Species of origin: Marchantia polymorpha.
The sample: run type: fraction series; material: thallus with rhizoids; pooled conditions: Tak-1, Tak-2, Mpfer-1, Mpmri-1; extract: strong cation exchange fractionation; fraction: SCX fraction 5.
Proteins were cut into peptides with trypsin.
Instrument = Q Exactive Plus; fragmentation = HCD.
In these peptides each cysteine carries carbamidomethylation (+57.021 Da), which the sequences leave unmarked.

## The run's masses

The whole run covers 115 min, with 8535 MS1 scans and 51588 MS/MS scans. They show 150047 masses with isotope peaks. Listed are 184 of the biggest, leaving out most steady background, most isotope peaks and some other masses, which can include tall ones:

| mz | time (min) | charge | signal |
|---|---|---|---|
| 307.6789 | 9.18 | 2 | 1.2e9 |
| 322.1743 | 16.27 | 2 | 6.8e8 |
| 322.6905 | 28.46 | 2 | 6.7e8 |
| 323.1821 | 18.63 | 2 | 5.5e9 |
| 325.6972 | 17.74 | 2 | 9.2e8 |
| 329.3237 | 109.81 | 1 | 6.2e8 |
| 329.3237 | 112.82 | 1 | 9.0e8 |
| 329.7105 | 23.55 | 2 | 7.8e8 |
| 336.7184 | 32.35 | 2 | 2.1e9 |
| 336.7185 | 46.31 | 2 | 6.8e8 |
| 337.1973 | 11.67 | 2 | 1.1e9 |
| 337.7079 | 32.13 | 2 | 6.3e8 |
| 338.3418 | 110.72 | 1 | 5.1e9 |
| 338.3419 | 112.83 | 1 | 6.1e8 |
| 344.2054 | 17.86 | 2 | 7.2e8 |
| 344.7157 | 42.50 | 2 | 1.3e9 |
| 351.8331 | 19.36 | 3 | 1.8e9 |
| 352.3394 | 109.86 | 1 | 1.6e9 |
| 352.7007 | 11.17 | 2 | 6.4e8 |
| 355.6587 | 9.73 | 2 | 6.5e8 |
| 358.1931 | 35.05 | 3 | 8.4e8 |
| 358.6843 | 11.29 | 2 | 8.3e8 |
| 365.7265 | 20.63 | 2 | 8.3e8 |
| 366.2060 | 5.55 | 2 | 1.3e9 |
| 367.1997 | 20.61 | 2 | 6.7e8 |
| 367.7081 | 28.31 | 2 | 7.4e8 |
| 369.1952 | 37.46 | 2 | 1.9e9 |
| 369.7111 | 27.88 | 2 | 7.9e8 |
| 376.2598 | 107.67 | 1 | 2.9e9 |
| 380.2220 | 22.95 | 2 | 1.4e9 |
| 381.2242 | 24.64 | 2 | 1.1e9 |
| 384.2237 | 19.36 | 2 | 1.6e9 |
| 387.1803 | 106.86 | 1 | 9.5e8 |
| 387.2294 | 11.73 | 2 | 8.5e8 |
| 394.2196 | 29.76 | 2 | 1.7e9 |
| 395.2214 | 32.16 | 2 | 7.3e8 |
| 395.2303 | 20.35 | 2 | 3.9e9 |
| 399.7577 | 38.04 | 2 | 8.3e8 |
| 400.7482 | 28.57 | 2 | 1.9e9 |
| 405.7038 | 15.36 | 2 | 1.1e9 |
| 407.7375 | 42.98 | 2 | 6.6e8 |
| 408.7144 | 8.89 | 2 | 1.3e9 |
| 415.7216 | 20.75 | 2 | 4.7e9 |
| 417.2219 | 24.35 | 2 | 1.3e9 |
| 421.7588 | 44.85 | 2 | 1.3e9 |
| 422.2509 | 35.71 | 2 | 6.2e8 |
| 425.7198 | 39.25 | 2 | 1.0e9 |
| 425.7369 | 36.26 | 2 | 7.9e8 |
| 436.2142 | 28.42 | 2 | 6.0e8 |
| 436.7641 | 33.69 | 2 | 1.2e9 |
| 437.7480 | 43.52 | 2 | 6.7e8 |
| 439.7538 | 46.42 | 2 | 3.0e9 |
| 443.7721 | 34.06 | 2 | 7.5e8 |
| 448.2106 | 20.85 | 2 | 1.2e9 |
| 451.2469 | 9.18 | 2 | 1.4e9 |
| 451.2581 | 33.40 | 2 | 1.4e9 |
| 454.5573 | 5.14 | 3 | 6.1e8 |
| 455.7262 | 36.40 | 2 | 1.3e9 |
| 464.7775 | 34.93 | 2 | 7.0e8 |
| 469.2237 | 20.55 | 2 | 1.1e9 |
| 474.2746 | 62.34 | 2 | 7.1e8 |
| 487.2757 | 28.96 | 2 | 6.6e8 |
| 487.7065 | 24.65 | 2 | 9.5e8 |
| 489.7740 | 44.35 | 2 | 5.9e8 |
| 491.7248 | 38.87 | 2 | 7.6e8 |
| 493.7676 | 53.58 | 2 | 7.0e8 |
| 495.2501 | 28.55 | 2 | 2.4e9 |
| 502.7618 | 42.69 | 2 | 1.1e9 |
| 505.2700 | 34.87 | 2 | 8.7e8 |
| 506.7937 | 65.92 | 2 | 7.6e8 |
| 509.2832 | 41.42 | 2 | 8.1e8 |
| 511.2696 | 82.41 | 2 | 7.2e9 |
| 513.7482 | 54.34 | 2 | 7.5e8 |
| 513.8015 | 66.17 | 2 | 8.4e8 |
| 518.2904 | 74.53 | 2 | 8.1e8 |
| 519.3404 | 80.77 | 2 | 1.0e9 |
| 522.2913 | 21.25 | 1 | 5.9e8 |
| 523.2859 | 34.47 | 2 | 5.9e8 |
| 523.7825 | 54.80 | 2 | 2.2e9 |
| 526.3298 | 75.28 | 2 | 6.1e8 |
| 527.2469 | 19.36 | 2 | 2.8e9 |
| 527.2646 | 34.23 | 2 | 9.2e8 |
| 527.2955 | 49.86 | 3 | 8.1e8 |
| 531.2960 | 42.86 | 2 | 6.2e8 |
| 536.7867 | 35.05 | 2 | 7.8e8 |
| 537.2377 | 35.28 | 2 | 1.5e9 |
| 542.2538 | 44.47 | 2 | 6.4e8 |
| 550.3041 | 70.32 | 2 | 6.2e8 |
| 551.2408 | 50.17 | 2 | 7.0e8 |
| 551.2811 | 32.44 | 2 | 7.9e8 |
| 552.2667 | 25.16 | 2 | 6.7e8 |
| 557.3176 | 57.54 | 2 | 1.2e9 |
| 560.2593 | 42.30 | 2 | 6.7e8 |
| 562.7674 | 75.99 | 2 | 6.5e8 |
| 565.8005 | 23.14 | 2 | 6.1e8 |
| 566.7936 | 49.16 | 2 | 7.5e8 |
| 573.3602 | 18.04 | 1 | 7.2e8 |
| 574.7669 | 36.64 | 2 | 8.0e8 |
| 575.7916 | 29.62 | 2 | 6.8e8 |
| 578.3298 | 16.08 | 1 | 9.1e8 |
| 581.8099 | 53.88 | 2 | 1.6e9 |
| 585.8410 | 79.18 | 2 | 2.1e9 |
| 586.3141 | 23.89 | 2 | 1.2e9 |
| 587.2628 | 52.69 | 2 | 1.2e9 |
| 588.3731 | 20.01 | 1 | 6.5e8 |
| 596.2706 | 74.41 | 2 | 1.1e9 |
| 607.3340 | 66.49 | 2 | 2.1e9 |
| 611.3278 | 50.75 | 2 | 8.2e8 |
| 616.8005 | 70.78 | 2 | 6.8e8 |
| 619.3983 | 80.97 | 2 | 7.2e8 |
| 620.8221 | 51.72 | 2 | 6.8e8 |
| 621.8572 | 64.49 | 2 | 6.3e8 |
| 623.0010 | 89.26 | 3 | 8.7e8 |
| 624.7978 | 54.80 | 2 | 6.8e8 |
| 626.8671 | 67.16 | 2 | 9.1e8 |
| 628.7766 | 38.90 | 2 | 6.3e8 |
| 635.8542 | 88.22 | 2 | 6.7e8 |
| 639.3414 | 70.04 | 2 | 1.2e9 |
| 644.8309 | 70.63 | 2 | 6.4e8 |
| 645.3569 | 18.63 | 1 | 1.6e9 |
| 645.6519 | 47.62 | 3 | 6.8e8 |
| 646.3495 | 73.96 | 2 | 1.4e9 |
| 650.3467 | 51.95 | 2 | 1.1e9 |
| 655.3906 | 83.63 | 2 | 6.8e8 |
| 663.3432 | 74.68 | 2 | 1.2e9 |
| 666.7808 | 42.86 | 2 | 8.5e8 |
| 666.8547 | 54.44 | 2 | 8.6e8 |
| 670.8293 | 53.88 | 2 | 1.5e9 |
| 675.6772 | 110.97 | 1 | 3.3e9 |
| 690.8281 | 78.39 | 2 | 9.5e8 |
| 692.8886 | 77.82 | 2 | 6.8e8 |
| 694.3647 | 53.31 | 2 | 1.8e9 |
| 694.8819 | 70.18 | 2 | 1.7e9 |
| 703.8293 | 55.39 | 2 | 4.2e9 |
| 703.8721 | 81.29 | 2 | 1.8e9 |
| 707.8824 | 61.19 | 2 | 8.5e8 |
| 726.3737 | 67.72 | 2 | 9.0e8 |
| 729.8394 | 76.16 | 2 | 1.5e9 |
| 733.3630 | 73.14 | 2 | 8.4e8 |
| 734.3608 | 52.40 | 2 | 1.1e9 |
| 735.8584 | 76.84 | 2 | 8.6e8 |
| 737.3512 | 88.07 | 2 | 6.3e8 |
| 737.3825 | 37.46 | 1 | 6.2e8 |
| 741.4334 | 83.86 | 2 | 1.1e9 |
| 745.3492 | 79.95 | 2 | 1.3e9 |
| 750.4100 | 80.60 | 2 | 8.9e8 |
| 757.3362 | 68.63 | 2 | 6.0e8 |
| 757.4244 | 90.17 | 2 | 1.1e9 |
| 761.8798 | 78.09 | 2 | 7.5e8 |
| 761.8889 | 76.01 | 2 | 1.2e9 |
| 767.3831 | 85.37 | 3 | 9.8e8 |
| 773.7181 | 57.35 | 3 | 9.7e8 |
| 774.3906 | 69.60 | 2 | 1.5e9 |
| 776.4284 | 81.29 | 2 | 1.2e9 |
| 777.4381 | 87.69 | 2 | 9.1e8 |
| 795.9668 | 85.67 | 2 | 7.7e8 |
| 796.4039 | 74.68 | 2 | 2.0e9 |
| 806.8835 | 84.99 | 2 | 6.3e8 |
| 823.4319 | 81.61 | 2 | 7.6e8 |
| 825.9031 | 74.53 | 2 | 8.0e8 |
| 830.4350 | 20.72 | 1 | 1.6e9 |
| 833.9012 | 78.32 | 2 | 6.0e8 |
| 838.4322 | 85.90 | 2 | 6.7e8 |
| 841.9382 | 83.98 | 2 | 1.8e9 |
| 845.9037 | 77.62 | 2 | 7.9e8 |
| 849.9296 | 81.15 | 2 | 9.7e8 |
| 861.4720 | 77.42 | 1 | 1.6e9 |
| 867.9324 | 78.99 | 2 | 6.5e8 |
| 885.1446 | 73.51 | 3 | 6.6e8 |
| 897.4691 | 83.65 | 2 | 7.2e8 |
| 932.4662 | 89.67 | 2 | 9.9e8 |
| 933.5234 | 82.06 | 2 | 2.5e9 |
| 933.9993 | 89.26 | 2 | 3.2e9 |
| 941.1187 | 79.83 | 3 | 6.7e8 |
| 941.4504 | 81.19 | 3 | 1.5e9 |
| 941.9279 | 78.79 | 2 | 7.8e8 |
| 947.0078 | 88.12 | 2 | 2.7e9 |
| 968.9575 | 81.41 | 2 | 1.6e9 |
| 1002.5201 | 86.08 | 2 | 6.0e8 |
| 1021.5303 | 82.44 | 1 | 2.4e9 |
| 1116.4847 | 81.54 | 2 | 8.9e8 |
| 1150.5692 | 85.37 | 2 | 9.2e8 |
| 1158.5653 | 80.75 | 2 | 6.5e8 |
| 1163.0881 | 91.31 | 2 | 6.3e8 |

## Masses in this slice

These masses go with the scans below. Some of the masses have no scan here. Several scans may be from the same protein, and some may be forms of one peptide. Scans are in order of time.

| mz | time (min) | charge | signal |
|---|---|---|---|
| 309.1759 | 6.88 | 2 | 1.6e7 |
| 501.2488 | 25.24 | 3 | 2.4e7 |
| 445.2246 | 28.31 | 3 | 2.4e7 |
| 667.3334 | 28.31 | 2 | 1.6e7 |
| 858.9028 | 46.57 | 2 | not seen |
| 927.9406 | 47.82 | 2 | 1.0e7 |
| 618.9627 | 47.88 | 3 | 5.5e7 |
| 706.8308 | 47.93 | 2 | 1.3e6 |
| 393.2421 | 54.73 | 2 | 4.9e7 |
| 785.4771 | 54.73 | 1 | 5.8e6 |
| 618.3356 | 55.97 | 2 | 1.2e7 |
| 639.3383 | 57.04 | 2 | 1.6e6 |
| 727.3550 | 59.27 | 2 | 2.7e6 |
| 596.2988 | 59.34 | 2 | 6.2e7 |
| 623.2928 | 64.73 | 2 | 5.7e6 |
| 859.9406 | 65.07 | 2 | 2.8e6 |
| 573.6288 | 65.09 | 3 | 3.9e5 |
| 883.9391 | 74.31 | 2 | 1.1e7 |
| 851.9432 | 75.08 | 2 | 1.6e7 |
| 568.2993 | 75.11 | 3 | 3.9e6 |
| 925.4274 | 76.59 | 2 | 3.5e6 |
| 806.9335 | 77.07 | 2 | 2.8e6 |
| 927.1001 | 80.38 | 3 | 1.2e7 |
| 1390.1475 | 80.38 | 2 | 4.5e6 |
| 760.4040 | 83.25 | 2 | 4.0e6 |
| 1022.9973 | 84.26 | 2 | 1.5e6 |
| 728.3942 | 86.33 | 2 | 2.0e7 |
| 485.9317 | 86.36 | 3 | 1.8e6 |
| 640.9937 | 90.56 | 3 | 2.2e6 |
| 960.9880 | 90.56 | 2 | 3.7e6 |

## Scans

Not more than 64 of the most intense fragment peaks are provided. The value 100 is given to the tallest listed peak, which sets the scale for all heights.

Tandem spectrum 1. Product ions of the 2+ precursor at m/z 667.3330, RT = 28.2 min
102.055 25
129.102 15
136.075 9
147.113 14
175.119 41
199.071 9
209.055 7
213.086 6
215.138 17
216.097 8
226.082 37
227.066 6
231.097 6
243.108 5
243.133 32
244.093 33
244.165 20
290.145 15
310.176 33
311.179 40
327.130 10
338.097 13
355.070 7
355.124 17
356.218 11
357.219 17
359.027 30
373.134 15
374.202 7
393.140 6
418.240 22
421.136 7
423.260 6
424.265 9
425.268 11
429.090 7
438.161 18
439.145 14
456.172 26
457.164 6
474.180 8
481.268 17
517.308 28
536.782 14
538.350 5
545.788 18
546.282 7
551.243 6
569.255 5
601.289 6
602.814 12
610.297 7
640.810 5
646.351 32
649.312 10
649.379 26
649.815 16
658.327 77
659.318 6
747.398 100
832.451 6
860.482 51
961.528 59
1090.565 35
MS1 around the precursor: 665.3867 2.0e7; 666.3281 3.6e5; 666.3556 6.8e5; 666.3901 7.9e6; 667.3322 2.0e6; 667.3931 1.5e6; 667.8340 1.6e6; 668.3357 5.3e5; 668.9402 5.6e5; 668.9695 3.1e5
Match: ENETLTEVKDR
ID confidence: 99%
Other possibilities: none close
Fragment assignments:
y1	175.12
y2	290.15
y3	418.24
y4	517.31
y5	646.35
y6	747.40
y6^2	374.20
y7	860.48
y8	961.53
y8^2	481.27
y9	1090.57
y9^2	545.79
y10^2	602.81
b2	244.09
b3	373.13
b4	474.18
y9-H2O^2	536.78
b2-H2O	226.08
b2-NH3	227.07
b3-H2O	355.12
b4-H2O	456.17
b5-H2O	569.26
a1	102.06
a2	216.10
precursor-H2O^2	658.33
internal-ET-H2O	213.09
internal-TL	215.14
internal-ET	231.10

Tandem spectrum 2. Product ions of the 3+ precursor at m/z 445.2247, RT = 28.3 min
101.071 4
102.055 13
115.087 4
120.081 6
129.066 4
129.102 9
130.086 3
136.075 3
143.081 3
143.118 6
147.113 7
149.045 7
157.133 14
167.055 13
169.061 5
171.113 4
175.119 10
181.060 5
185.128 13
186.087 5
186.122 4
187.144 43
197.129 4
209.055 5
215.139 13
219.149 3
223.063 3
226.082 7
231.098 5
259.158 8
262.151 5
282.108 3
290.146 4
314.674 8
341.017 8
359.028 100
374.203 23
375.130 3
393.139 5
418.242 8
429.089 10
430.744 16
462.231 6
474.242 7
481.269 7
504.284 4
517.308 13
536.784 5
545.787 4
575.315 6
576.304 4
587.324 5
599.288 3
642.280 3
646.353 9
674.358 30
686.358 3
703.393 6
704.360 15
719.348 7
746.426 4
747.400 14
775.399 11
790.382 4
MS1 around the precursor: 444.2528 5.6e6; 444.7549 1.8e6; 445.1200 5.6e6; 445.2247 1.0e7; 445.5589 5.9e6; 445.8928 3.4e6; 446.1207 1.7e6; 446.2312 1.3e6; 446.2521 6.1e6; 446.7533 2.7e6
Same neutral mass as scan 1, in a different charge state and at about the same time. Recurring here: scan 1's y2, y3, y4, y5, y6, y6^2, y8^2 and y9^2.
Match: ENETLTEVKDR
ID confidence: 99%
Other possibilities: none close
Fragment assignments:
y1	175.12
y2	290.15
y3	418.24
y4	517.31
y4^2	259.16
y5	646.35
y6	747.40
y6^2	374.20
y7^2	430.74
y8^2	481.27
y9^2	545.79
y5-H2O^2	314.67
y9-H2O^2	536.78
b2-H2O	226.08
a1	102.06
Probably mixed in: IAELAESR (2+, m/z 444.74): b2 185.13, y2 262.15, y4 462.23, y5 575.32, y6 704.36, y7 775.40

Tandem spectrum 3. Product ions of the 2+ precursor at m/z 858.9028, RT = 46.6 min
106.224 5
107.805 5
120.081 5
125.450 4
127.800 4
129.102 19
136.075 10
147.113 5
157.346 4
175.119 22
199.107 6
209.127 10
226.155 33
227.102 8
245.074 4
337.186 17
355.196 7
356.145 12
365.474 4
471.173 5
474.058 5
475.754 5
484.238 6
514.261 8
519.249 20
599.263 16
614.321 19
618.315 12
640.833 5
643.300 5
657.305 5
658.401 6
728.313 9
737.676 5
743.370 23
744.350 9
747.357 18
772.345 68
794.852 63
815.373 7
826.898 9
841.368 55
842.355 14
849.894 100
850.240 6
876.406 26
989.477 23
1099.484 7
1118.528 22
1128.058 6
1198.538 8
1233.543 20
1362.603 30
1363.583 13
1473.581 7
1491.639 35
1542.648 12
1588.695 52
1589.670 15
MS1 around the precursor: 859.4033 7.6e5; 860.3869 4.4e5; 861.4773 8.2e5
Match: KPEEDELEEVSQER
ID confidence: 99%
Other possibilities: none close
Fragment assignments:
y1	175.12
y4	519.25
y5	618.32
y6	747.36
y7	876.41
y8	989.48
y9	1118.53
y10	1233.54
y11	1362.60
y12	1491.64
y13	1588.70
y13^2	794.85
b2	226.16
b3	355.20
b4	484.24
b5	599.26
b6	728.31
b9	1099.48
b10	1198.54
b11^2	643.30
b2-NH3	209.13
b3-H2O	337.19
precursor-H2O^2	849.89
internal-PE-CO	199.11
internal-PE	227.10
internal-ED	245.07
internal-PEE	356.15
internal-PEED	471.17

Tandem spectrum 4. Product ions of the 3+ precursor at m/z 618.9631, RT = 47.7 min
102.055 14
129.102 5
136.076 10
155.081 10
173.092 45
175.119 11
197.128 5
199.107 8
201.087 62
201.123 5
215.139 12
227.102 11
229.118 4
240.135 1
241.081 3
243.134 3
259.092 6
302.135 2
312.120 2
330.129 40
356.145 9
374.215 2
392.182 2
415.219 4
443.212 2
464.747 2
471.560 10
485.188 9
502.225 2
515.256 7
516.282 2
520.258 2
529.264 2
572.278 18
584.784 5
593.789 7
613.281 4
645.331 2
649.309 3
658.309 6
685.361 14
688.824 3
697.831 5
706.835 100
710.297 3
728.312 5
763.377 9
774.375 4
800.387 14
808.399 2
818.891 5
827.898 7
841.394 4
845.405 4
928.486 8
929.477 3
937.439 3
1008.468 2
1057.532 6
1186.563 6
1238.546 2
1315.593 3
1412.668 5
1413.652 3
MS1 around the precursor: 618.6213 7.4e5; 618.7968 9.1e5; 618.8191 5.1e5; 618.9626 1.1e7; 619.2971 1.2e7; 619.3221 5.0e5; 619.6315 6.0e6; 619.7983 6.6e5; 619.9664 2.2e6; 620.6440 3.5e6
Match: AEEIPEEEKDLGPQDR
ID confidence: 99%
Other possibilities: none close
Fragment assignments:
y1	175.12
y4	515.26
y5	572.28
y6	685.36
y7	800.39
y8	928.49
y8^2	464.75
y9	1057.53
y9^2	529.26
y10	1186.56
y10^2	593.79
y11^2	658.31
y12	1412.67
y12^2	706.84
y13^2	763.38
y14^2	827.90
b2	201.09
b3	330.13
b4	443.21
y7-NH3^2	392.18
y9-H2O^2	520.26
y10-H2O^2	584.78
y11-H2O^2	649.31
y12-H2O^2	697.83
y14-H2O^2	818.89
b3-H2O	312.12
a2	173.09
a3	302.14
a4	415.22
precursor-NH3^3	613.28
internal-GP	155.08
internal-PE-CO	199.11
internal-DL-CO	201.12
internal-EI-CO	215.14
internal-PE	227.10
internal-DL	229.12
internal-EE-H2O	241.08
internal-EI	243.13
internal-EE	259.09
internal-PEE	356.15
internal-PEEE	485.19
internal-PEEEKD	728.31
imm. E	102.06

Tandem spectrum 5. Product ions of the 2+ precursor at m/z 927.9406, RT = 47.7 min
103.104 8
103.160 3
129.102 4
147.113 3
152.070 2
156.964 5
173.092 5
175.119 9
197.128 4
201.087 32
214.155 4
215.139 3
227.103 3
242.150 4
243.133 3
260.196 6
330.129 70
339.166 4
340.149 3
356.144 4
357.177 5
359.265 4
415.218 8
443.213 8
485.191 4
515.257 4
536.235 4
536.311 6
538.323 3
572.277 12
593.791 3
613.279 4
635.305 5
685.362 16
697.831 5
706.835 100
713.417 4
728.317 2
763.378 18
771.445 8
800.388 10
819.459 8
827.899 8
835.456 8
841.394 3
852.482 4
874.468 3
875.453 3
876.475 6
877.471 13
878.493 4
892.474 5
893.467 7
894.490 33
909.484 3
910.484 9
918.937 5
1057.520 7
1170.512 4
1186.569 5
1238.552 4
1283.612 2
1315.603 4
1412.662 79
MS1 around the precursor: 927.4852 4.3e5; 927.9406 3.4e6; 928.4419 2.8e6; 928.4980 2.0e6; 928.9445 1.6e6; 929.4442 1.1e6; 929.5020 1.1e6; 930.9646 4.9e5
The same neutral mass as scan 4, at another charge and at about the same time. Shared peaks include that scan's y7, y9, y10, y10^2, y12, y12^2, y13^2 and y14^2.
Match: AEEIPEEEKDLGPQDR
ID confidence: 99%
Other possibilities: none close
Fragment assignments:
y1	175.12
y4	515.26
y5	572.28
y6	685.36
y7	800.39
y9	1057.52
y10	1186.57
y10^2	593.79
y11	1315.60
y12	1412.66
y12^2	706.84
y13^2	763.38
y14^2	827.90
b2	201.09
b3	330.13
b4	443.21
b10	1170.51
y12-H2O^2	697.83
a2	173.09
a4	415.22
precursor-H2O^2	918.94
internal-EI-CO	215.14
internal-PE	227.10
internal-EI	243.13
internal-PEE	356.14
internal-PEEE	485.19
internal-PEEEK	613.28

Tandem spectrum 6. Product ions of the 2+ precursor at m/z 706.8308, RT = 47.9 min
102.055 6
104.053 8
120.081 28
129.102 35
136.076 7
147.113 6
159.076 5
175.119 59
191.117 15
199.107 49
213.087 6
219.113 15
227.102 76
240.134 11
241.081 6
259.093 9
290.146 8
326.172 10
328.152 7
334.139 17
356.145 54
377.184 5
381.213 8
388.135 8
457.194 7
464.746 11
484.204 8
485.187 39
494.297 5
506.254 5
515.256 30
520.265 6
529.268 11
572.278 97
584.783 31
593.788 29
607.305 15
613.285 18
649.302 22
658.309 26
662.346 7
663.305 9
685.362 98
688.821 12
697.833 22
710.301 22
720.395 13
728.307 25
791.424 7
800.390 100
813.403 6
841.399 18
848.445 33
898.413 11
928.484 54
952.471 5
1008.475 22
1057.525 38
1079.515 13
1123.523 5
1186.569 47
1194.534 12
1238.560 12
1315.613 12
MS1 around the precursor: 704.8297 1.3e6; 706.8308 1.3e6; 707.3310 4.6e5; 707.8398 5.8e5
Against scan 5, this peptide measures about 442.22 Da lighter. Shared peaks include scan 5's y4, y5, y6, y7, y9, y10, y10^2 and y11. Moved by the same mass: that scan's b10 to 728.31 (b6 here).
Match: PEEEKDLGPQDR
ID confidence: 90%
Other possibilities: none close
Fragment assignments:
y1	175.12
y2	290.15
y4	515.26
y5	572.28
y6	685.36
y7	800.39
y8	928.48
y8^2	464.75
y9	1057.53
y9^2	529.27
y10	1186.57
y10^2	593.79
y11	1315.61
y11^2	658.31
b2	227.10
b3	356.15
b4	485.19
b5	613.29
b6	728.31
b7	841.40
b8	898.41
b10	1123.52
b11	1238.56
y9-H2O^2	520.27
y10-H2O^2	584.78
y11-H2O^2	649.30
b6-H2O	710.30
a2	199.11
a3	328.15
a4	457.19
a7	813.40
precursor-H2O^2	697.83
internal-EE-H2O	241.08
internal-EE	259.09
internal-EEE	388.14
imm. E	102.06

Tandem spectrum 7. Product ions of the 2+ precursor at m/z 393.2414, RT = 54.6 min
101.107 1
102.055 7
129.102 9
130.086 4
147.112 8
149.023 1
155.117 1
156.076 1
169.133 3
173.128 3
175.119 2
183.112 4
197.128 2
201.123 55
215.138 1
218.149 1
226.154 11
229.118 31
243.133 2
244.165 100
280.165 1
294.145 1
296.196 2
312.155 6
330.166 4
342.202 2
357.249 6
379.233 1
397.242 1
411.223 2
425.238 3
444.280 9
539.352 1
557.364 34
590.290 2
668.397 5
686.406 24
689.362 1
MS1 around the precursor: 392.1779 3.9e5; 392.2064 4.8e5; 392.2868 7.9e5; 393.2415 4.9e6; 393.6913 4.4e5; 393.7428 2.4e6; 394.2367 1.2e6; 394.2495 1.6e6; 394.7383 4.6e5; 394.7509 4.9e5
Match: VELSIPK
ID confidence: 99%
Other possibilities: none close
Fragment assignments:
y1	147.11
y2	244.17
y3	357.25
y4	444.28
y5	557.36
y6	686.41
b2	229.12
b3	342.20
y1-H2O	129.10
y1-NH3	130.09
y2-H2O	226.15
y5-H2O	539.35
y6-H2O	668.40
b4-H2O	411.22
a2	201.12
internal-EL-CO	215.14
internal-EL	243.13
internal-ELS-H2O	312.16
internal-ELS	330.17
imm. K	101.11
imm. E	102.06

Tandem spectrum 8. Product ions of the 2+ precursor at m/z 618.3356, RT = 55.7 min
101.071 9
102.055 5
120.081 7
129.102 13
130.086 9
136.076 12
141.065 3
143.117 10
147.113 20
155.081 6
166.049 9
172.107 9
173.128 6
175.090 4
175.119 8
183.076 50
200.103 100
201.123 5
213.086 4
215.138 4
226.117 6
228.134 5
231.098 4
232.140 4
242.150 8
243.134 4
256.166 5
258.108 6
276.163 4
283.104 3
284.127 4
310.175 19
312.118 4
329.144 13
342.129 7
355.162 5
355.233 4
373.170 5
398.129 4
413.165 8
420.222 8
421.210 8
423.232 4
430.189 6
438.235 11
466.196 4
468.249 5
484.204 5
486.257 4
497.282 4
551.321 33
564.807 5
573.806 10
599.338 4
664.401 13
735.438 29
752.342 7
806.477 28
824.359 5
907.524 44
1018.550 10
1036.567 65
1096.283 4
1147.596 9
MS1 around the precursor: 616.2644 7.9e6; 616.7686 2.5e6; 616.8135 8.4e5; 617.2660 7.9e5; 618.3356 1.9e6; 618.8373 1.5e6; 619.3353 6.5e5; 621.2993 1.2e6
Match: AQETAAILQYK
ID confidence: 99%
Other possibilities: none close
Fragment assignments:
y1	147.11
y2	310.18
y3	438.24
y4	551.32
y5	664.40
y6	735.44
y7	806.48
y8	907.52
y9	1036.57
b2	200.10
b3	329.14
b4	430.19
y1-H2O	129.10
y1-NH3	130.09
y3-H2O	420.22
y3-NH3	421.21
y9-H2O	1018.55
y10-NH3	1147.60
y10-H2O^2	573.81
b2-NH3	183.08
b3-NH3	312.12
b4-NH3	413.17
b5-NH3	484.20
a2	172.11
internal-ET-H2O	213.09
internal-ET	231.10
internal-LQ	242.15
internal-AAI	256.17
internal-QE	258.11
internal-ILQ	355.23
internal-ETAA	373.17
imm. Q	101.07
imm. E	102.06
imm. Y	136.08

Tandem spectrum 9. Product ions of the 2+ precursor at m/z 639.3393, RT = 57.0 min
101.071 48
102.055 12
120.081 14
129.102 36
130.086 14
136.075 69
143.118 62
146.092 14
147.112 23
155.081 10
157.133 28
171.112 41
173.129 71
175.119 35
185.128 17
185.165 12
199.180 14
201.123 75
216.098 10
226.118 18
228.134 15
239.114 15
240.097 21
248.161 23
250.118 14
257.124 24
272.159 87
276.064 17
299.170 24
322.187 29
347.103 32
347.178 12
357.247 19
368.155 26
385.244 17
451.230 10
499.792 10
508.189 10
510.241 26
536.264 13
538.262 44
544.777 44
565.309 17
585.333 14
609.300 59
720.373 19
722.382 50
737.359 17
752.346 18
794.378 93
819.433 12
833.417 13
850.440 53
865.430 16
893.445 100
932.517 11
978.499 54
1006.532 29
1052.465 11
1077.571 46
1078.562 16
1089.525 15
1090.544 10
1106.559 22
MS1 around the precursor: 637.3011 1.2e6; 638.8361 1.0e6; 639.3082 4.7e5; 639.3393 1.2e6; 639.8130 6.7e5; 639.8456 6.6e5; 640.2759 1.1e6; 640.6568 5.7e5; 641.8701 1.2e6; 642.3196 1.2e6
Match: AVQQQLASEFR with an M+1 precursor
ID confidence: 99%
Other possibilities: none close
Fragment assignments:
y1	175.12
y2	322.19
y3	451.23
y4	538.26
y5	609.30
y6	722.38
y7	850.44
y8	978.50
y9	1106.56
b2	171.11
b3	299.17
y7-NH3	833.42
y9-NH3	1089.53
y9-H2O^2	544.78
a2	143.12
internal-LAS	272.16
imm. Q	101.07
imm. E	102.06
imm. F	120.08

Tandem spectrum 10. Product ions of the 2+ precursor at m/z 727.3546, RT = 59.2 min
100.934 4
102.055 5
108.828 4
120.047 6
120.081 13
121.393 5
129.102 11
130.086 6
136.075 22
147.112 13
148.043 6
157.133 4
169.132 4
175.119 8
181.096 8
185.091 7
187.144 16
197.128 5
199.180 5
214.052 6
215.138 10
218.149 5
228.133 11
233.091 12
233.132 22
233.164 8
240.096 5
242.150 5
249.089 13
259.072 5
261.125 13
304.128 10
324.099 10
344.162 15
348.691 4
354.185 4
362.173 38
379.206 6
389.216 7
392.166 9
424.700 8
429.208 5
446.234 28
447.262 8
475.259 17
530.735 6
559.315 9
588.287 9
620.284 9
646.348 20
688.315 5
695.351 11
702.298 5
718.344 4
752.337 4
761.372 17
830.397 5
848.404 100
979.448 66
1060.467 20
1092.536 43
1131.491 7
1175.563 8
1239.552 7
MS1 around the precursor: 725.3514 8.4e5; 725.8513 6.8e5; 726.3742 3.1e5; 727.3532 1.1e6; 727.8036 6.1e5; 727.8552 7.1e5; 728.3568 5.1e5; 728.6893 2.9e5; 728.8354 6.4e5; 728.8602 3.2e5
Match: LTM(ox)LMSDSLGGNAK
ID confidence: 99%
Other possibilities: none close
Fragment assignments:
y1	147.11
y2	218.15
y4	389.22
y5	446.23
y6	559.32
y7	646.35
y8	761.37
y9	848.40
y10	979.45
y11	1092.54
y12	1239.55
y12^2	620.28
b2	215.14
b3	362.17
b4	475.26
y1-H2O	129.10
y1-NH3	130.09
y5-NH3	429.21
y9-H2O	830.40
y12-CH4SO	1175.56
b2-H2O	197.13
b3-H2O	344.16
b5-H2O	588.29
a2	187.14
a4	447.26
precursor-CH4SO^2	695.35
precursor-H2O^2	718.34
internal-LGG	228.13
internal-M(ox)L-CO	233.13
internal-TM(ox)	249.09
internal-M(ox)L	261.13
internal-M(ox)LM	392.17

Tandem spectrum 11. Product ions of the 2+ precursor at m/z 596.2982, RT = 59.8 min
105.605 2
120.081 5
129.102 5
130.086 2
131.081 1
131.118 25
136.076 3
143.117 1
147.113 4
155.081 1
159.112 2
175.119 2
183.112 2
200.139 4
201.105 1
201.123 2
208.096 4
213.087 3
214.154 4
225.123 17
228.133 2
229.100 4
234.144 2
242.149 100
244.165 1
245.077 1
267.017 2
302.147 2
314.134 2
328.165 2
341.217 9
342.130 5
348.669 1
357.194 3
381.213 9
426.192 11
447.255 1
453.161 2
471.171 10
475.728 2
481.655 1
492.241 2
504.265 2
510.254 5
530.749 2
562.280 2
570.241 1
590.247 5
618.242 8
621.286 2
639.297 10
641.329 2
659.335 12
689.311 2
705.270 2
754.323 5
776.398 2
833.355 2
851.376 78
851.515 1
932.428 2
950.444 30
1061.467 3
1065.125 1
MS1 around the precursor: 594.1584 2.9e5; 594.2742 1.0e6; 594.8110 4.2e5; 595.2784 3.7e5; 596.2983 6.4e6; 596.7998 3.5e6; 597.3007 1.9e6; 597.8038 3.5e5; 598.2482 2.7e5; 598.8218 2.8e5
Match: LQVPDEEFSK
ID confidence: 99%
Other possibilities: none close
Fragment assignments:
y1	147.11
y2	234.14
y3	381.21
y4	510.25
y5	639.30
y6	754.32
y7	851.38
y7^2	426.19
y8	950.44
y8^2	475.73
b2	242.15
b3	341.22
y1-H2O	129.10
y1-NH3	130.09
y4-H2O	492.24
y5-H2O	621.29
y8-H2O	932.43
y9-NH3	1061.47
y9-H2O^2	530.75
b2-NH3	225.12
a2	214.15
internal-QV-CO	200.14
internal-PD	213.09
internal-QV	228.13
internal-DE	245.08
internal-PDE	342.13
internal-PDEE	471.17
internal-PDEEF	618.24
internal-PDEEFS	705.27
imm. F	120.08

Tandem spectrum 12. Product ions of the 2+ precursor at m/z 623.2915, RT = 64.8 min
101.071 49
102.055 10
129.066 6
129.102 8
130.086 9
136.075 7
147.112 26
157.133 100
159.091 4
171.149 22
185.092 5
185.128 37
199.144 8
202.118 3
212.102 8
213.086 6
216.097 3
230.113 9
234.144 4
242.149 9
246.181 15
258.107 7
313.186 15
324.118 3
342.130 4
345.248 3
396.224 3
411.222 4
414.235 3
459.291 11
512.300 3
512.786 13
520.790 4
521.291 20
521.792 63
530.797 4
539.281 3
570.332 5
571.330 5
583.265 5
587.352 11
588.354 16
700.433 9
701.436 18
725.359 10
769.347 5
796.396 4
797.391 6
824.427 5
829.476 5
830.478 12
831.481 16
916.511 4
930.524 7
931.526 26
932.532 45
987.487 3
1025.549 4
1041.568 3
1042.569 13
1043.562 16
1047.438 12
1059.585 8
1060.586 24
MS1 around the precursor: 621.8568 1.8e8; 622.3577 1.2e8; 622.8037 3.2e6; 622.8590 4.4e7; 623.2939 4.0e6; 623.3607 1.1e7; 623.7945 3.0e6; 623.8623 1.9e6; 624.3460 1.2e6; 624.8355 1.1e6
Match: VVDYWAYDSK
ID confidence: 90%
Other possibilities: none close
Fragment assignments:
y1	147.11
y2	234.14
y5	583.27
y6	769.35
y8	1047.44
b2	199.14
y1-H2O	129.10
y1-NH3	130.09
a2	171.15
imm. Y	136.08
imm. W	159.09
Probably mixed in: AIQTEIQNVVK (2+, m/z 621.86): b2 185.13, y2 246.18, b3 313.19, y3 345.25, b4 414.24, y4 459.29, y5 587.35, y6 700.43, y7 829.48, y8 930.52

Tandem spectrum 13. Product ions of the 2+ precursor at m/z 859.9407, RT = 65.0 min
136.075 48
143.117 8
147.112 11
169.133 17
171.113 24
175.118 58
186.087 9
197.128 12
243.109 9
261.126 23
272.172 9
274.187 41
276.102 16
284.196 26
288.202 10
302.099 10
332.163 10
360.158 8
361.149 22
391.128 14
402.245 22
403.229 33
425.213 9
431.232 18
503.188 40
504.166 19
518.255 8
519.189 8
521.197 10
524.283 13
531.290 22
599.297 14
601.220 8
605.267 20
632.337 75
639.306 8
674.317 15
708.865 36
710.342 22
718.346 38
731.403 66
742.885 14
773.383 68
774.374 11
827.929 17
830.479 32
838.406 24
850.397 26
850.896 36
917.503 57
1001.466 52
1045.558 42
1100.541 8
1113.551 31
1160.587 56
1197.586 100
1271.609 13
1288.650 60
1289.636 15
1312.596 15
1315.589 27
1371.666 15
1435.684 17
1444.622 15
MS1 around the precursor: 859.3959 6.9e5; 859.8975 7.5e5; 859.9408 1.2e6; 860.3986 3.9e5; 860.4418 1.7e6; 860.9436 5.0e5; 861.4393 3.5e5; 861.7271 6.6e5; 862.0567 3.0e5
Match: VAIM(ox)QDQSVVTENLR
ID confidence: 99%
Other possibilities: none close
Fragment assignments:
y1	175.12
y2	288.20
y3	402.25
y4	531.29
y5	632.34
y6	731.40
y7	830.48
y8	917.50
y9	1045.56
y10	1160.59
y11	1288.65
y12	1435.68
y12^2	718.35
b2	171.11
b3	284.20
b4	431.23
b6	674.32
a2	143.12
internal-IM(ox)	261.13
internal-M(ox)Q	276.10
internal-AIM(ox)	332.16
internal-M(ox)QD	391.13
internal-M(ox)QDQ	519.19
Probably mixed in: QGGYDPVYQADVSYR (2+, m/z 859.40): b2 186.09, b3 243.11, y3 425.21, b5 521.20, y4 524.28, y5 639.31, y6 710.34, y7 838.41, y8 1001.47, y9 1100.54, y10 1197.59

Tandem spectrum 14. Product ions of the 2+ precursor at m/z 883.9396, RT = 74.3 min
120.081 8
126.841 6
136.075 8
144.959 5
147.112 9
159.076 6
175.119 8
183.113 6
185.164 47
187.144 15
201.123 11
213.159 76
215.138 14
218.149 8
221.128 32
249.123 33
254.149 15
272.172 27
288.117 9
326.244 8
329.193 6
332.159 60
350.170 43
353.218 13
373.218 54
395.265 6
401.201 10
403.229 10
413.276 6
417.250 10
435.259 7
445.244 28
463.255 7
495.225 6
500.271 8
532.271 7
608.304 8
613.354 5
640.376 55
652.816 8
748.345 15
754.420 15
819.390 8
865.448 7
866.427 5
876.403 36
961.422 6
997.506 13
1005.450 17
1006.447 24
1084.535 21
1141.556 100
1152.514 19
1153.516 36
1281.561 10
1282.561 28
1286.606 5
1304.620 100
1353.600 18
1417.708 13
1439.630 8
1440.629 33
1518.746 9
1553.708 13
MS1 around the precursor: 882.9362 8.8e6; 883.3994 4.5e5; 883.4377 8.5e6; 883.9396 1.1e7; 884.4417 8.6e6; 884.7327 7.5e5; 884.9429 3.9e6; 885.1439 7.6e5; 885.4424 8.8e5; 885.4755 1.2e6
Match: TFTIYGSDQNPGITPR
ID confidence: 99%
Other possibilities: none close
Fragment assignments:
y1	175.12
y2	272.17
y3	373.22
y6	640.38
y7	754.42
y9	997.51
y10	1084.54
y11	1141.56
y12	1304.62
y12^2	652.82
y13	1417.71
y14	1518.75
b2	249.12
b3	350.17
b4	463.26
b12	1281.56
y8-NH3	865.45
y12-H2O	1286.61
b3-H2O	332.16
b4-H2O	445.24
b5-H2O	608.30
a2	221.13
a4	435.26
internal-TI-CO	187.14
internal-TI	215.14
imm. F	120.08
imm. Y	136.08
Probably mixed in: LVISAEFEGASEENAAK (2+, m/z 882.94): y1 147.11, b2 213.16, y2 218.15, b3 326.24, y4 403.23, b4 413.28, y5 532.27, b6 613.35, y7 748.35, y9 876.40, y10 1005.45, y11 1152.51, y14 1439.63

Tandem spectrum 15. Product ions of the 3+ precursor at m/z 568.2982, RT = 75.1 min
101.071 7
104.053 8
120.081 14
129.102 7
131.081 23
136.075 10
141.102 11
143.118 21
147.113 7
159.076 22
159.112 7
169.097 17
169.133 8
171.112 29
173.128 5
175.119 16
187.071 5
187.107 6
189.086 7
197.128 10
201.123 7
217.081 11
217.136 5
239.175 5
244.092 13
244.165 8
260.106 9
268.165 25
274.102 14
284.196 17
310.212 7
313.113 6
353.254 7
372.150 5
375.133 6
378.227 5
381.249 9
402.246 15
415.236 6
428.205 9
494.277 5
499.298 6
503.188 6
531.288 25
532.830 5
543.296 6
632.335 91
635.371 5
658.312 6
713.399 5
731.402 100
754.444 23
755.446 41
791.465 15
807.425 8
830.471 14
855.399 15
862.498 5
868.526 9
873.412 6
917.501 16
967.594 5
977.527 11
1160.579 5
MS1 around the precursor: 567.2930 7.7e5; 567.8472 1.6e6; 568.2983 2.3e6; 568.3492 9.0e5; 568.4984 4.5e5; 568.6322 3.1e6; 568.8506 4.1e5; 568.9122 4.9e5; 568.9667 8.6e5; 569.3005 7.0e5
Relative to scan 13, the neutral mass is about 15.99 Da lighter. The peaks in common include scan 13's y1, y3, y4, y5, y6, y7, y8 and y10. Moved by the same mass: that scan's b4 to 415.24.
Match: VAIMQDQSVVTENLR
ID confidence: 99%
Other possibilities: none close
Fragment assignments:
y1	175.12
y3	402.25
y4	531.29
y5	632.34
y6	731.40
y7	830.47
y8	917.50
y10	1160.58
b2	171.11
b3	284.20
b4	415.24
b5	543.30
b8	873.41
y6-H2O	713.40
b8-H2O	855.40
a2	143.12
internal-SV-CO	159.11
internal-SV-H2O	169.10
internal-VT-CO	173.13
internal-SV	187.11
internal-VT	201.12
internal-QD	244.09
internal-MQ	260.11
internal-QDQ	372.15
internal-MQD	375.13
internal-MQDQ	503.19
imm. Q	101.07
imm. M	104.05

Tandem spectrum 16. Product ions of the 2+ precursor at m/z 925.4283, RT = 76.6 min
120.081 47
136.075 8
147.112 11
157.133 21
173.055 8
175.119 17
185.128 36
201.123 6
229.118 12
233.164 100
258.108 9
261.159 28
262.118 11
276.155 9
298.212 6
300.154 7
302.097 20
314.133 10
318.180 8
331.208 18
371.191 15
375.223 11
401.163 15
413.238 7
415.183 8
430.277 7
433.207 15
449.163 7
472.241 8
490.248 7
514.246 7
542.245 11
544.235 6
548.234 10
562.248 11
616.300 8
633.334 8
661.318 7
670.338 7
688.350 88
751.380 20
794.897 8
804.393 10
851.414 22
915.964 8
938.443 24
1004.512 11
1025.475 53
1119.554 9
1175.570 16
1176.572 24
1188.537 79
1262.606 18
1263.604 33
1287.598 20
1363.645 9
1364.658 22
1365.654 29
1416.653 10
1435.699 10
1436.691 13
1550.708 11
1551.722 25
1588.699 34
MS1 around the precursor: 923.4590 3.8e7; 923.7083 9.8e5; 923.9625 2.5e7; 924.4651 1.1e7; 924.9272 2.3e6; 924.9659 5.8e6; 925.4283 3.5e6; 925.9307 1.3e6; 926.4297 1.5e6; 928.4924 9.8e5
Match: FIGDEVYSSYPTDVEK with an M+1 precursor
ID confidence: 99%
Other possibilities: none close
Fragment assignments:
y1	147.11
y2	276.16
y3	375.22
y4	490.25
y6	688.35
y7	851.41
y8	938.44
y9	1025.48
y10	1188.54
y11	1287.60
y12	1416.65
y14	1588.70
b2	261.16
b3	318.18
b4	433.21
b5	562.25
b6	661.32
y4-H2O	472.24
y6-H2O	670.34
b5-H2O	544.24
a2	233.16
internal-GD	173.06
internal-EV-CO	201.12
internal-EV	229.12
internal-GDE	302.10
internal-PTD	314.13
internal-GDEV	401.16
internal-IGDE	415.18
internal-PTDVE	542.25
imm. F	120.08
imm. Y	136.08

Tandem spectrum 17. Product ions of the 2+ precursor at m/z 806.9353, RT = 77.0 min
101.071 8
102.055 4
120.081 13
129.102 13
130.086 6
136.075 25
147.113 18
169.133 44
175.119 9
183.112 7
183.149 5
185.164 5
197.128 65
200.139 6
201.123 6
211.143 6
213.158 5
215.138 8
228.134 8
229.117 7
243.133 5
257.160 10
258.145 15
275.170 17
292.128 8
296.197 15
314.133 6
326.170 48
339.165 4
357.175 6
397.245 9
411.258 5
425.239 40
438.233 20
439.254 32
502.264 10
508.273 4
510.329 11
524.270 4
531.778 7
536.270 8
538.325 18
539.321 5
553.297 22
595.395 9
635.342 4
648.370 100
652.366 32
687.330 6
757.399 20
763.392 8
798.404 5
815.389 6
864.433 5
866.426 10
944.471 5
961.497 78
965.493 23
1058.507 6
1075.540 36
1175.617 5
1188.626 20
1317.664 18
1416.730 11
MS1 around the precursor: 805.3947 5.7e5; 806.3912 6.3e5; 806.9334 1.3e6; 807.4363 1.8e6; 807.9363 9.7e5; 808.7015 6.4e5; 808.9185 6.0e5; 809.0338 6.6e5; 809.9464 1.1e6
Match: VPVELNPTDPLYQK
ID confidence: 99%
Other possibilities: none close
Fragment assignments:
y1	147.11
y2	275.17
y3	438.23
y5	648.37
y6	763.39
y8	961.50
y9	1075.54
y10	1188.63
y11	1317.66
y12	1416.73
y13^2	757.40
b2	197.13
b3	296.20
b4	425.24
b5	538.33
b6	652.37
b9	965.49
b11	1175.62
y1-H2O	129.10
y1-NH3	130.09
y2-H2O	257.16
y2-NH3	258.15
y8-NH3	944.47
y9-NH3	1058.51
b6-NH3	635.34
a2	169.13
a4	397.25
a5	510.33
internal-PL-CO	183.15
internal-LN-CO	200.14
internal-VE-CO	201.12
internal-PL	211.14
internal-EL-CO	215.14
internal-LN	228.13
internal-VE	229.12
internal-EL	243.13
internal-YQ	292.13
internal-PTD	314.13
internal-PVE	326.17
internal-ELN-H2O	339.17
internal-ELN	357.18
internal-PVEL	439.25
internal-PLYQ	502.26
internal-PTDPL	524.27
internal-PVELN	553.30
internal-PTDPLY	687.33
imm. Q	101.07
imm. E	102.06
imm. Y	136.08

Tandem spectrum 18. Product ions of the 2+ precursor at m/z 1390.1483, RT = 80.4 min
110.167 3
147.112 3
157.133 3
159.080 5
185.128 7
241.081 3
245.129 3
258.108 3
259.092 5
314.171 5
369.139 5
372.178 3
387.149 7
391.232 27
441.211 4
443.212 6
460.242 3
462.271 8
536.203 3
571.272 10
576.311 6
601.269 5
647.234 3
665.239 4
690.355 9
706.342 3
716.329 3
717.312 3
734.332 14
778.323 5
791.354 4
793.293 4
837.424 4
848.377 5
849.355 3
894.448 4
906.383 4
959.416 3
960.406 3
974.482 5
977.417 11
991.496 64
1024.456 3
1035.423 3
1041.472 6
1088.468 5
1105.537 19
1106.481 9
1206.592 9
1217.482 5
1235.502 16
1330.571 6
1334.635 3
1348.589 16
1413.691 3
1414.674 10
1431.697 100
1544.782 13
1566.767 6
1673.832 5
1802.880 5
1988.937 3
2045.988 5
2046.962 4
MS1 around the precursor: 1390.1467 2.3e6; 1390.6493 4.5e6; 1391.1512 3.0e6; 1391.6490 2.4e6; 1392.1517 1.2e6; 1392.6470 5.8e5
Match: ALEEQYGGEEELPQTNPGFNNAPFK
ID confidence: 99%
Other possibilities: none close
Fragment assignments:
y1	147.11
y3	391.23
y4	462.27
y5	576.31
y6	690.36
y7	837.42
y8	894.45
y9	991.50
y10	1105.54
y11	1206.59
y12	1334.64
y13	1431.70
y14	1544.78
y15	1673.83
y16	1802.88
y18	1988.94
b2	185.13
b3	314.17
b4	443.21
b5	571.27
b6	734.33
b7	791.35
b8	848.38
b9	977.42
b11	1235.50
b12	1348.59
y9-NH3	974.48
y13-H2O	1413.69
y13-NH3	1414.67
b6-H2O	716.33
b6-NH3	717.31
b9-H2O	959.42
b9-NH3	960.41
b11-H2O	1217.48
b12-H2O	1330.57
a2	157.13
a6	706.34
internal-EE-H2O	241.08
internal-PF	245.13
internal-EQ	258.11
internal-EE	259.09
internal-EEQ-H2O	369.14
internal-LEE	372.18
internal-EEQ	387.15
internal-PQTN	441.21
internal-PGFNNA	601.27

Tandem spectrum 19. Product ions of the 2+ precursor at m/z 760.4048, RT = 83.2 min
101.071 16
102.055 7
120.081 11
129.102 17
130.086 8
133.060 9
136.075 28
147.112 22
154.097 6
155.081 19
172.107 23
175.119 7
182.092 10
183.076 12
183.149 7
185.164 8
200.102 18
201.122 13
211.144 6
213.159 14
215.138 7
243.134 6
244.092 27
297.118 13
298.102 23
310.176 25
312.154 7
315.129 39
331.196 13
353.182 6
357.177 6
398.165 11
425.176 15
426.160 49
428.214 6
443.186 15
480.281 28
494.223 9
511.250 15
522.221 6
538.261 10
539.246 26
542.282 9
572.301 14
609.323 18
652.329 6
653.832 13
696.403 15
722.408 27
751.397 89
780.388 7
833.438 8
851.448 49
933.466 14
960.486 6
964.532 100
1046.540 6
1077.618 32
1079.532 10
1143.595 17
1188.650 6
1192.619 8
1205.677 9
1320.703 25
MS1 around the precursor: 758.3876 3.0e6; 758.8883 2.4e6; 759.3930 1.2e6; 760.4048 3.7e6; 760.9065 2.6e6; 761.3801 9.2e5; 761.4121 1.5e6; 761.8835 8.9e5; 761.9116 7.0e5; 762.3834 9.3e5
Match: QADQIIELEGLYK
ID confidence: 99%
Other possibilities: none close
Fragment assignments:
y1	147.11
y2	310.18
y4	480.28
y5	609.32
y6	722.41
y7	851.45
y8	964.53
y9	1077.62
y10	1205.68
y11	1320.70
b2	200.10
b3	315.13
b4	443.19
y1-H2O	129.10
y1-NH3	130.09
y7-H2O	833.44
y10-NH3	1188.65
b2-H2O	182.09
b2-NH3	183.08
b3-H2O	297.12
b3-NH3	298.10
b4-H2O	425.18
b4-NH3	426.16
b5-H2O	538.26
b5-NH3	539.25
b6-NH3	652.33
b7-H2O	780.39
b10-H2O	1079.53
b11-H2O	1192.62
a1	101.07
a2	172.11
precursor-H2O^2	751.40
internal-IE-CO	215.14
internal-IE	243.13
internal-DQ	244.09
internal-DQI	357.18
internal-ADQI	428.21
imm. E	102.06
imm. Y	136.08

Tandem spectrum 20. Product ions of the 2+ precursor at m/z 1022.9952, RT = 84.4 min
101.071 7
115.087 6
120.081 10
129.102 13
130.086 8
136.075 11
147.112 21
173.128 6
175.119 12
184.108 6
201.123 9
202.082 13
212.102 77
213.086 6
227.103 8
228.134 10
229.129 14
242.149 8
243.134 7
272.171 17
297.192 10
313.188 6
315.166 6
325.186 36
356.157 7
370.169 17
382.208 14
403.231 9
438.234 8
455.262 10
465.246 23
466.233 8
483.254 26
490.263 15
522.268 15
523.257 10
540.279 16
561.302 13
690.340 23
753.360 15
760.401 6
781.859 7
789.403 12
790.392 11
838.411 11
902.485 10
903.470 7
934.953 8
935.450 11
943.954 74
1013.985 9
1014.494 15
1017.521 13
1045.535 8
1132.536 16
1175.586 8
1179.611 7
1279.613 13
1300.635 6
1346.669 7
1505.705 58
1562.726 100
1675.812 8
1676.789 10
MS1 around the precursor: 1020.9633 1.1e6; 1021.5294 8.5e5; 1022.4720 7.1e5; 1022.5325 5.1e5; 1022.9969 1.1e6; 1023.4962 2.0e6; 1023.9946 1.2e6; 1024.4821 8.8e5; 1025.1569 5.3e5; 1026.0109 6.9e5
Match: GTPNIGPEFDDIVEASNAAK
ID confidence: 99%
Other possibilities: none close
Fragment assignments:
y1	147.11
y4	403.23
y5	490.26
y6	561.30
y7	690.34
y8	789.40
y9	902.49
y10	1017.52
y11	1132.54
y12	1279.61
y14	1505.71
y14^2	753.36
y15	1562.73
y15^2	781.86
y16	1675.81
y16^2	838.41
y18^2	943.95
b4	370.17
b5	483.25
b6	540.28
y1-H2O	129.10
y1-NH3	130.09
y2-NH3	201.12
y18-H2O^2	934.95
y18-NH3^2	935.45
b5-H2O	465.25
b5-NH3	466.23
b6-H2O	522.27
b6-NH3	523.26
a3	228.13
a5	455.26
precursor-H2O^2	1013.99
precursor-NH3^2	1014.49
internal-PN-CO	184.11
internal-SN	202.08
internal-PN	212.10
internal-PE	227.10
internal-PNI	325.19
internal-PNIG	382.21
imm. F	120.08

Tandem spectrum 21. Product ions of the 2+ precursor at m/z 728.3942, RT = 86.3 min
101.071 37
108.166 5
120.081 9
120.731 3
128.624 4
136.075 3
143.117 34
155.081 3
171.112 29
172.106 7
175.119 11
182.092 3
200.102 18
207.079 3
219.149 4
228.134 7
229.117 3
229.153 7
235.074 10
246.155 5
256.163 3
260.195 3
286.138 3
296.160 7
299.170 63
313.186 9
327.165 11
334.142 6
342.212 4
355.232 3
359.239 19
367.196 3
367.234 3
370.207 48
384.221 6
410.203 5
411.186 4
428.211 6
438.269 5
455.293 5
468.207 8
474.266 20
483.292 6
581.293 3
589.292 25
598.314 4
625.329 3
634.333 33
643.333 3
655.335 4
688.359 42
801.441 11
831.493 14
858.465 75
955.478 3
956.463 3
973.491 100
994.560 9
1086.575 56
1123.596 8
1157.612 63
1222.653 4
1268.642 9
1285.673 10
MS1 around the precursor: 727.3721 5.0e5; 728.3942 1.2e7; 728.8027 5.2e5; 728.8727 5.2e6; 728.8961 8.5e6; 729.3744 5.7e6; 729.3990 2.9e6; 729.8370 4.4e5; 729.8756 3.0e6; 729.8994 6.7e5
Match: AVQALDGLVDDLAR
ID confidence: 99%
Other possibilities: none close
Fragment assignments:
y1	175.12
y2	246.16
y3	359.24
y4	474.27
y5	589.29
y6	688.36
y7	801.44
y8	858.47
y9	973.49
y10	1086.58
y11	1157.61
y12	1285.67
y12^2	643.33
b2	171.11
b3	299.17
b4	370.21
b5	483.29
b6	598.31
b7	655.34
y3-NH3	342.21
y9-H2O	955.48
y9-NH3	956.46
y12-NH3	1268.64
y12-H2O^2	634.33
b6-NH3	581.29
a2	143.12
a5	455.29
internal-QA-CO	172.11
internal-QA	200.10
internal-VQ	228.13
internal-LD	229.12
internal-LDG	286.14
internal-QAL	313.19
internal-QALD	428.21
imm. Q	101.07
Probably mixed in: M(ox)SVEYPDVLFLK (2+, m/z 728.87): b2 235.07, y2 260.20, b3 334.14, y7 831.49, y8 994.56, y9 1123.60

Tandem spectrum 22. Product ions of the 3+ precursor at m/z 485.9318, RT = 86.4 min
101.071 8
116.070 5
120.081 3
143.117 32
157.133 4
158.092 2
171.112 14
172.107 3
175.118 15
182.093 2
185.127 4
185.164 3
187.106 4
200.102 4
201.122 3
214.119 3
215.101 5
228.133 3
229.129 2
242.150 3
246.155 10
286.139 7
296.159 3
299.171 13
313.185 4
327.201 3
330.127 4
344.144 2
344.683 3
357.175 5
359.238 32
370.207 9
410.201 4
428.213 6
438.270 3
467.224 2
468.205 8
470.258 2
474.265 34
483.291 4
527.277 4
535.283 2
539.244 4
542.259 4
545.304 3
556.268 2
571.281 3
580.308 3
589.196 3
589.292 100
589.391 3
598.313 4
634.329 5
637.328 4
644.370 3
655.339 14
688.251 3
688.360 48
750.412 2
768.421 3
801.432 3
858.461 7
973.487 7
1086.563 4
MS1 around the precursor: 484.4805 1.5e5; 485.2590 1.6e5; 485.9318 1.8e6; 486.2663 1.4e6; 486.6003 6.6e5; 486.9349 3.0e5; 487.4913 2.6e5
The same neutral mass as scan 21, at another charge and at about the same time. Shared peaks include scan 21's y1, y2, y3, y4, y5, y6, y8 and y9.
Match: AVQALDGLVDDLAR
ID confidence: 99%
Other possibilities: none close
Fragment assignments:
y1	175.12
y2	246.16
y3	359.24
y4	474.27
y5	589.29
y6	688.36
y6^2	344.68
y8	858.46
y9	973.49
b2	171.11
b3	299.17
b4	370.21
b5	483.29
b6	598.31
b7	655.34
b8	768.42
y1-NH3	158.09
y2-NH3	229.13
y5-H2O	571.28
y10-NH3^2	535.28
y12-H2O^2	634.33
b6-H2O	580.31
b7-H2O	637.33
b8-H2O	750.41
a2	143.12
internal-AL-CO	157.13
internal-QA-CO	172.11
internal-AL	185.13
internal-VD-CO	187.11
internal-QA	200.10
internal-VD	215.10
internal-VQ	228.13
internal-LDG	286.14
internal-QAL	313.19
internal-VDD	330.13
internal-DDL	344.14
internal-ALDG	357.18
internal-QALD	428.21
imm. Q	101.07

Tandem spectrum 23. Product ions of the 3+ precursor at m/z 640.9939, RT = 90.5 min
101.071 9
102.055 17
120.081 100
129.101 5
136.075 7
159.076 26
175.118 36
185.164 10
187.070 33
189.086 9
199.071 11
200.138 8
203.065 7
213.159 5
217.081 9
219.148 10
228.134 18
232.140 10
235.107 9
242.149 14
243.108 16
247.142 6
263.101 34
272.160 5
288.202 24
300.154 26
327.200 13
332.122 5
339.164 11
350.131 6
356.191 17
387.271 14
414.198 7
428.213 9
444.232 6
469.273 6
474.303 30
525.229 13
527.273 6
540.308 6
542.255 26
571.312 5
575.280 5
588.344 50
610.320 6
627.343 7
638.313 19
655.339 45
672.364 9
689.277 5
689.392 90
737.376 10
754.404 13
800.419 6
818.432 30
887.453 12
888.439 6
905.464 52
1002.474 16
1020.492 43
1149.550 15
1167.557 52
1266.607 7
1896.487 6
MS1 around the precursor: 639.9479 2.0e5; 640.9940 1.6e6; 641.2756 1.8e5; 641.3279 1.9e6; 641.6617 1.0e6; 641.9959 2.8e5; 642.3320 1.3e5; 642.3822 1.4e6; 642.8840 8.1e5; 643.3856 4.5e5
Match: DALQNLVFDSETNSVLR
ID confidence: 99%
Other possibilities: none close
Fragment assignments:
y1	175.12
y2	288.20
y3	387.27
y4	474.30
y5	588.34
y6	689.39
y7	818.43
y8	905.46
y9	1020.49
y10	1167.56
b2	187.07
b3	300.15
b4	428.21
b5	542.26
b6	655.34
b7	754.40
y5-NH3	571.31
y6-NH3	672.36
y7-H2O	800.42
y8-H2O	887.45
y8-NH3	888.44
y8-H2O^2	444.23
y9-H2O	1002.47
y10-H2O	1149.55
y10-H2O^2	575.28
b5-NH3	525.23
b6-NH3	638.31
b7-NH3	737.38
a2	159.08
a3	272.16
a6	627.34
internal-LV-CO	185.16
internal-SE-CO	189.09
internal-SE-H2O	199.07
internal-NL-CO	200.14
internal-DS	203.07
internal-LV	213.16
internal-SE	217.08
internal-VF-CO	219.15
internal-NL	228.13
internal-FD-CO	235.11
internal-LQ	242.15
internal-QN	243.11
internal-VF	247.14
internal-FD	263.10
internal-NLV	327.20
internal-FDS-H2O	332.12
internal-FDS	350.13
internal-LQN	356.19
internal-LQNL	469.27
imm. Q	101.07
imm. E	102.06
imm. F	120.08

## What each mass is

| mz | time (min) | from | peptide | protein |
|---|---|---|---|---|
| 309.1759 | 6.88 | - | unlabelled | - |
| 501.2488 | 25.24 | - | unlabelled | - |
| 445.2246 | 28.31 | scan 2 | ENETLTEVKDR | ubiquitinyl hydrolase 1 (A0A176W5H6) |
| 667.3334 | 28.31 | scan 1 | ENETLTEVKDR | ubiquitinyl hydrolase 1 (A0A176W5H6) |
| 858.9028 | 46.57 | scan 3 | KPEEDELEEVSQER | Kinesin-like calmodulin-binding protein (A0A176WSK4) |
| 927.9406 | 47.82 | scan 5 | AEEIPEEEKDLGPQDR | ubiquitinyl hydrolase 1 (A0A176W5H6) |
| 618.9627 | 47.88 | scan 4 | AEEIPEEEKDLGPQDR | ubiquitinyl hydrolase 1 (A0A176W5H6) |
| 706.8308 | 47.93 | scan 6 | PEEEKDLGPQDR | ubiquitinyl hydrolase 1 (A0A176W5H6) |
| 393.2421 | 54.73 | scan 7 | VELSIPK | ubiquitinyl hydrolase 1 (A0A176W5H6) |
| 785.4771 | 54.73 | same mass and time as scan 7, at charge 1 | VELSIPK | ubiquitinyl hydrolase 1 (A0A176W5H6) |
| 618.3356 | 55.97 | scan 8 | AQETAAILQYK | protein-histidine N-methyltransferase (A0AAF6C1H8) |
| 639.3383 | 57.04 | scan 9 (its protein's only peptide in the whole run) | AVQQQLASEFR with an M+1 precursor | FAM50A/XAP5 C-terminal domain-containing protein (A0A176VMX7) (rests on one peptide) |
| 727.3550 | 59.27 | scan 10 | LTM(ox)LMSDSLGGNAK | Kinesin-like calmodulin-binding protein (A0A176WSK4) |
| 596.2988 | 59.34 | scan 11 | LQVPDEEFSK | ubiquitinyl hydrolase 1 (A0A176W5H6) |
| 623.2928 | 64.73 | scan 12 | VVDYWAYDSK | ubiquitinyl hydrolase 1 (A0A176W5H6) |
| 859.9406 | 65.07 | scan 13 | VAIM(ox)QDQSVVTENLR | protein-histidine N-methyltransferase (A0AAF6C1H8) |
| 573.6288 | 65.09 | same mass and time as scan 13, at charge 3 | VAIM(ox)QDQSVVTENLR | protein-histidine N-methyltransferase (A0AAF6C1H8) |
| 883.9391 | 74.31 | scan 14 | TFTIYGSDQNPGITPR | Kinesin-like calmodulin-binding protein (A0A176WSK4) |
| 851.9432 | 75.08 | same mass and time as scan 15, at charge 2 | VAIMQDQSVVTENLR | protein-histidine N-methyltransferase (A0AAF6C1H8) |
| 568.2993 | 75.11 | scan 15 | VAIMQDQSVVTENLR | protein-histidine N-methyltransferase (A0AAF6C1H8) |
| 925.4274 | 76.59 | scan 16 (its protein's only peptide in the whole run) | FIGDEVYSSYPTDVEK with an M+1 precursor | Major facilitator superfamily (MFS) profile domain-containing protein (A0A176WRK6) (rests on one peptide) |
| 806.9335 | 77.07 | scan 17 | VPVELNPTDPLYQK | protein-histidine N-methyltransferase (A0AAF6C1H8) |
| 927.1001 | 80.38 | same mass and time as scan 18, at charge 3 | ALEEQYGGEEELPQTNPGFNNAPFK | ubiquitinyl hydrolase 1 (A0A176W5H6) |
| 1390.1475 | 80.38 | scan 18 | ALEEQYGGEEELPQTNPGFNNAPFK | ubiquitinyl hydrolase 1 (A0A176W5H6) |
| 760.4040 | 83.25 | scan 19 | QADQIIELEGLYK | Kinesin-like calmodulin-binding protein (A0A176WSK4) |
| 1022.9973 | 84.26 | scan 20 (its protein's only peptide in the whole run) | GTPNIGPEFDDIVEASNAAK | Major facilitator superfamily (MFS) profile domain-containing protein (A0A176WRK6) (rests on one peptide) |
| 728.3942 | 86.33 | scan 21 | AVQALDGLVDDLAR | protein-histidine N-methyltransferase (A0AAF6C1H8) |
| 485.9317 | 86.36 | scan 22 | AVQALDGLVDDLAR | protein-histidine N-methyltransferase (A0AAF6C1H8) |
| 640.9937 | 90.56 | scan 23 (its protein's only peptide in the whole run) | DALQNLVFDSETNSVLR | RRM domain-containing protein (A0AAF6BV31) (rests on one peptide) |
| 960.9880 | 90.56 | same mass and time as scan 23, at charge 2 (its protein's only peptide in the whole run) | DALQNLVFDSETNSVLR | RRM domain-containing protein (A0AAF6BV31) (rests on one peptide) |

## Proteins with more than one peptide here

- Scans 1, 2, 4, 5, 6, 7, 11, 12 and 18: 7 peptides of ubiquitinyl hydrolase 1 (AXG93_2334s1170, A0A176W5H6). These scans cover residues 196-205, 491-515, 954-960, 995-1010, 1040-1050 and 1055-1064 of its 1131 residues.
- Scans 3, 10, 14 and 19: 4 peptides of Kinesin-like calmodulin-binding protein (AXG93_4225s1170, A0A176WSK4). These scans cover residues 1043-1055, 1161-1176, 1355-1368 and 1428-1441 of its 1457 residues.
- Scans 8, 13, 15, 17, 21 and 22: 4 peptides of protein-histidine N-methyltransferase (Mp_7g19620, A0AAF6C1H8). These scans cover residues 26-39, 369-382, 416-430 and 437-447 of its 684 residues.
- Scans 16 and 20: 2 peptides of Major facilitator superfamily (MFS) profile domain-containing protein (AXG93_4461s1540, A0A176WRK6). These scans cover residues 241-260 and 491-506 of its 512 residues.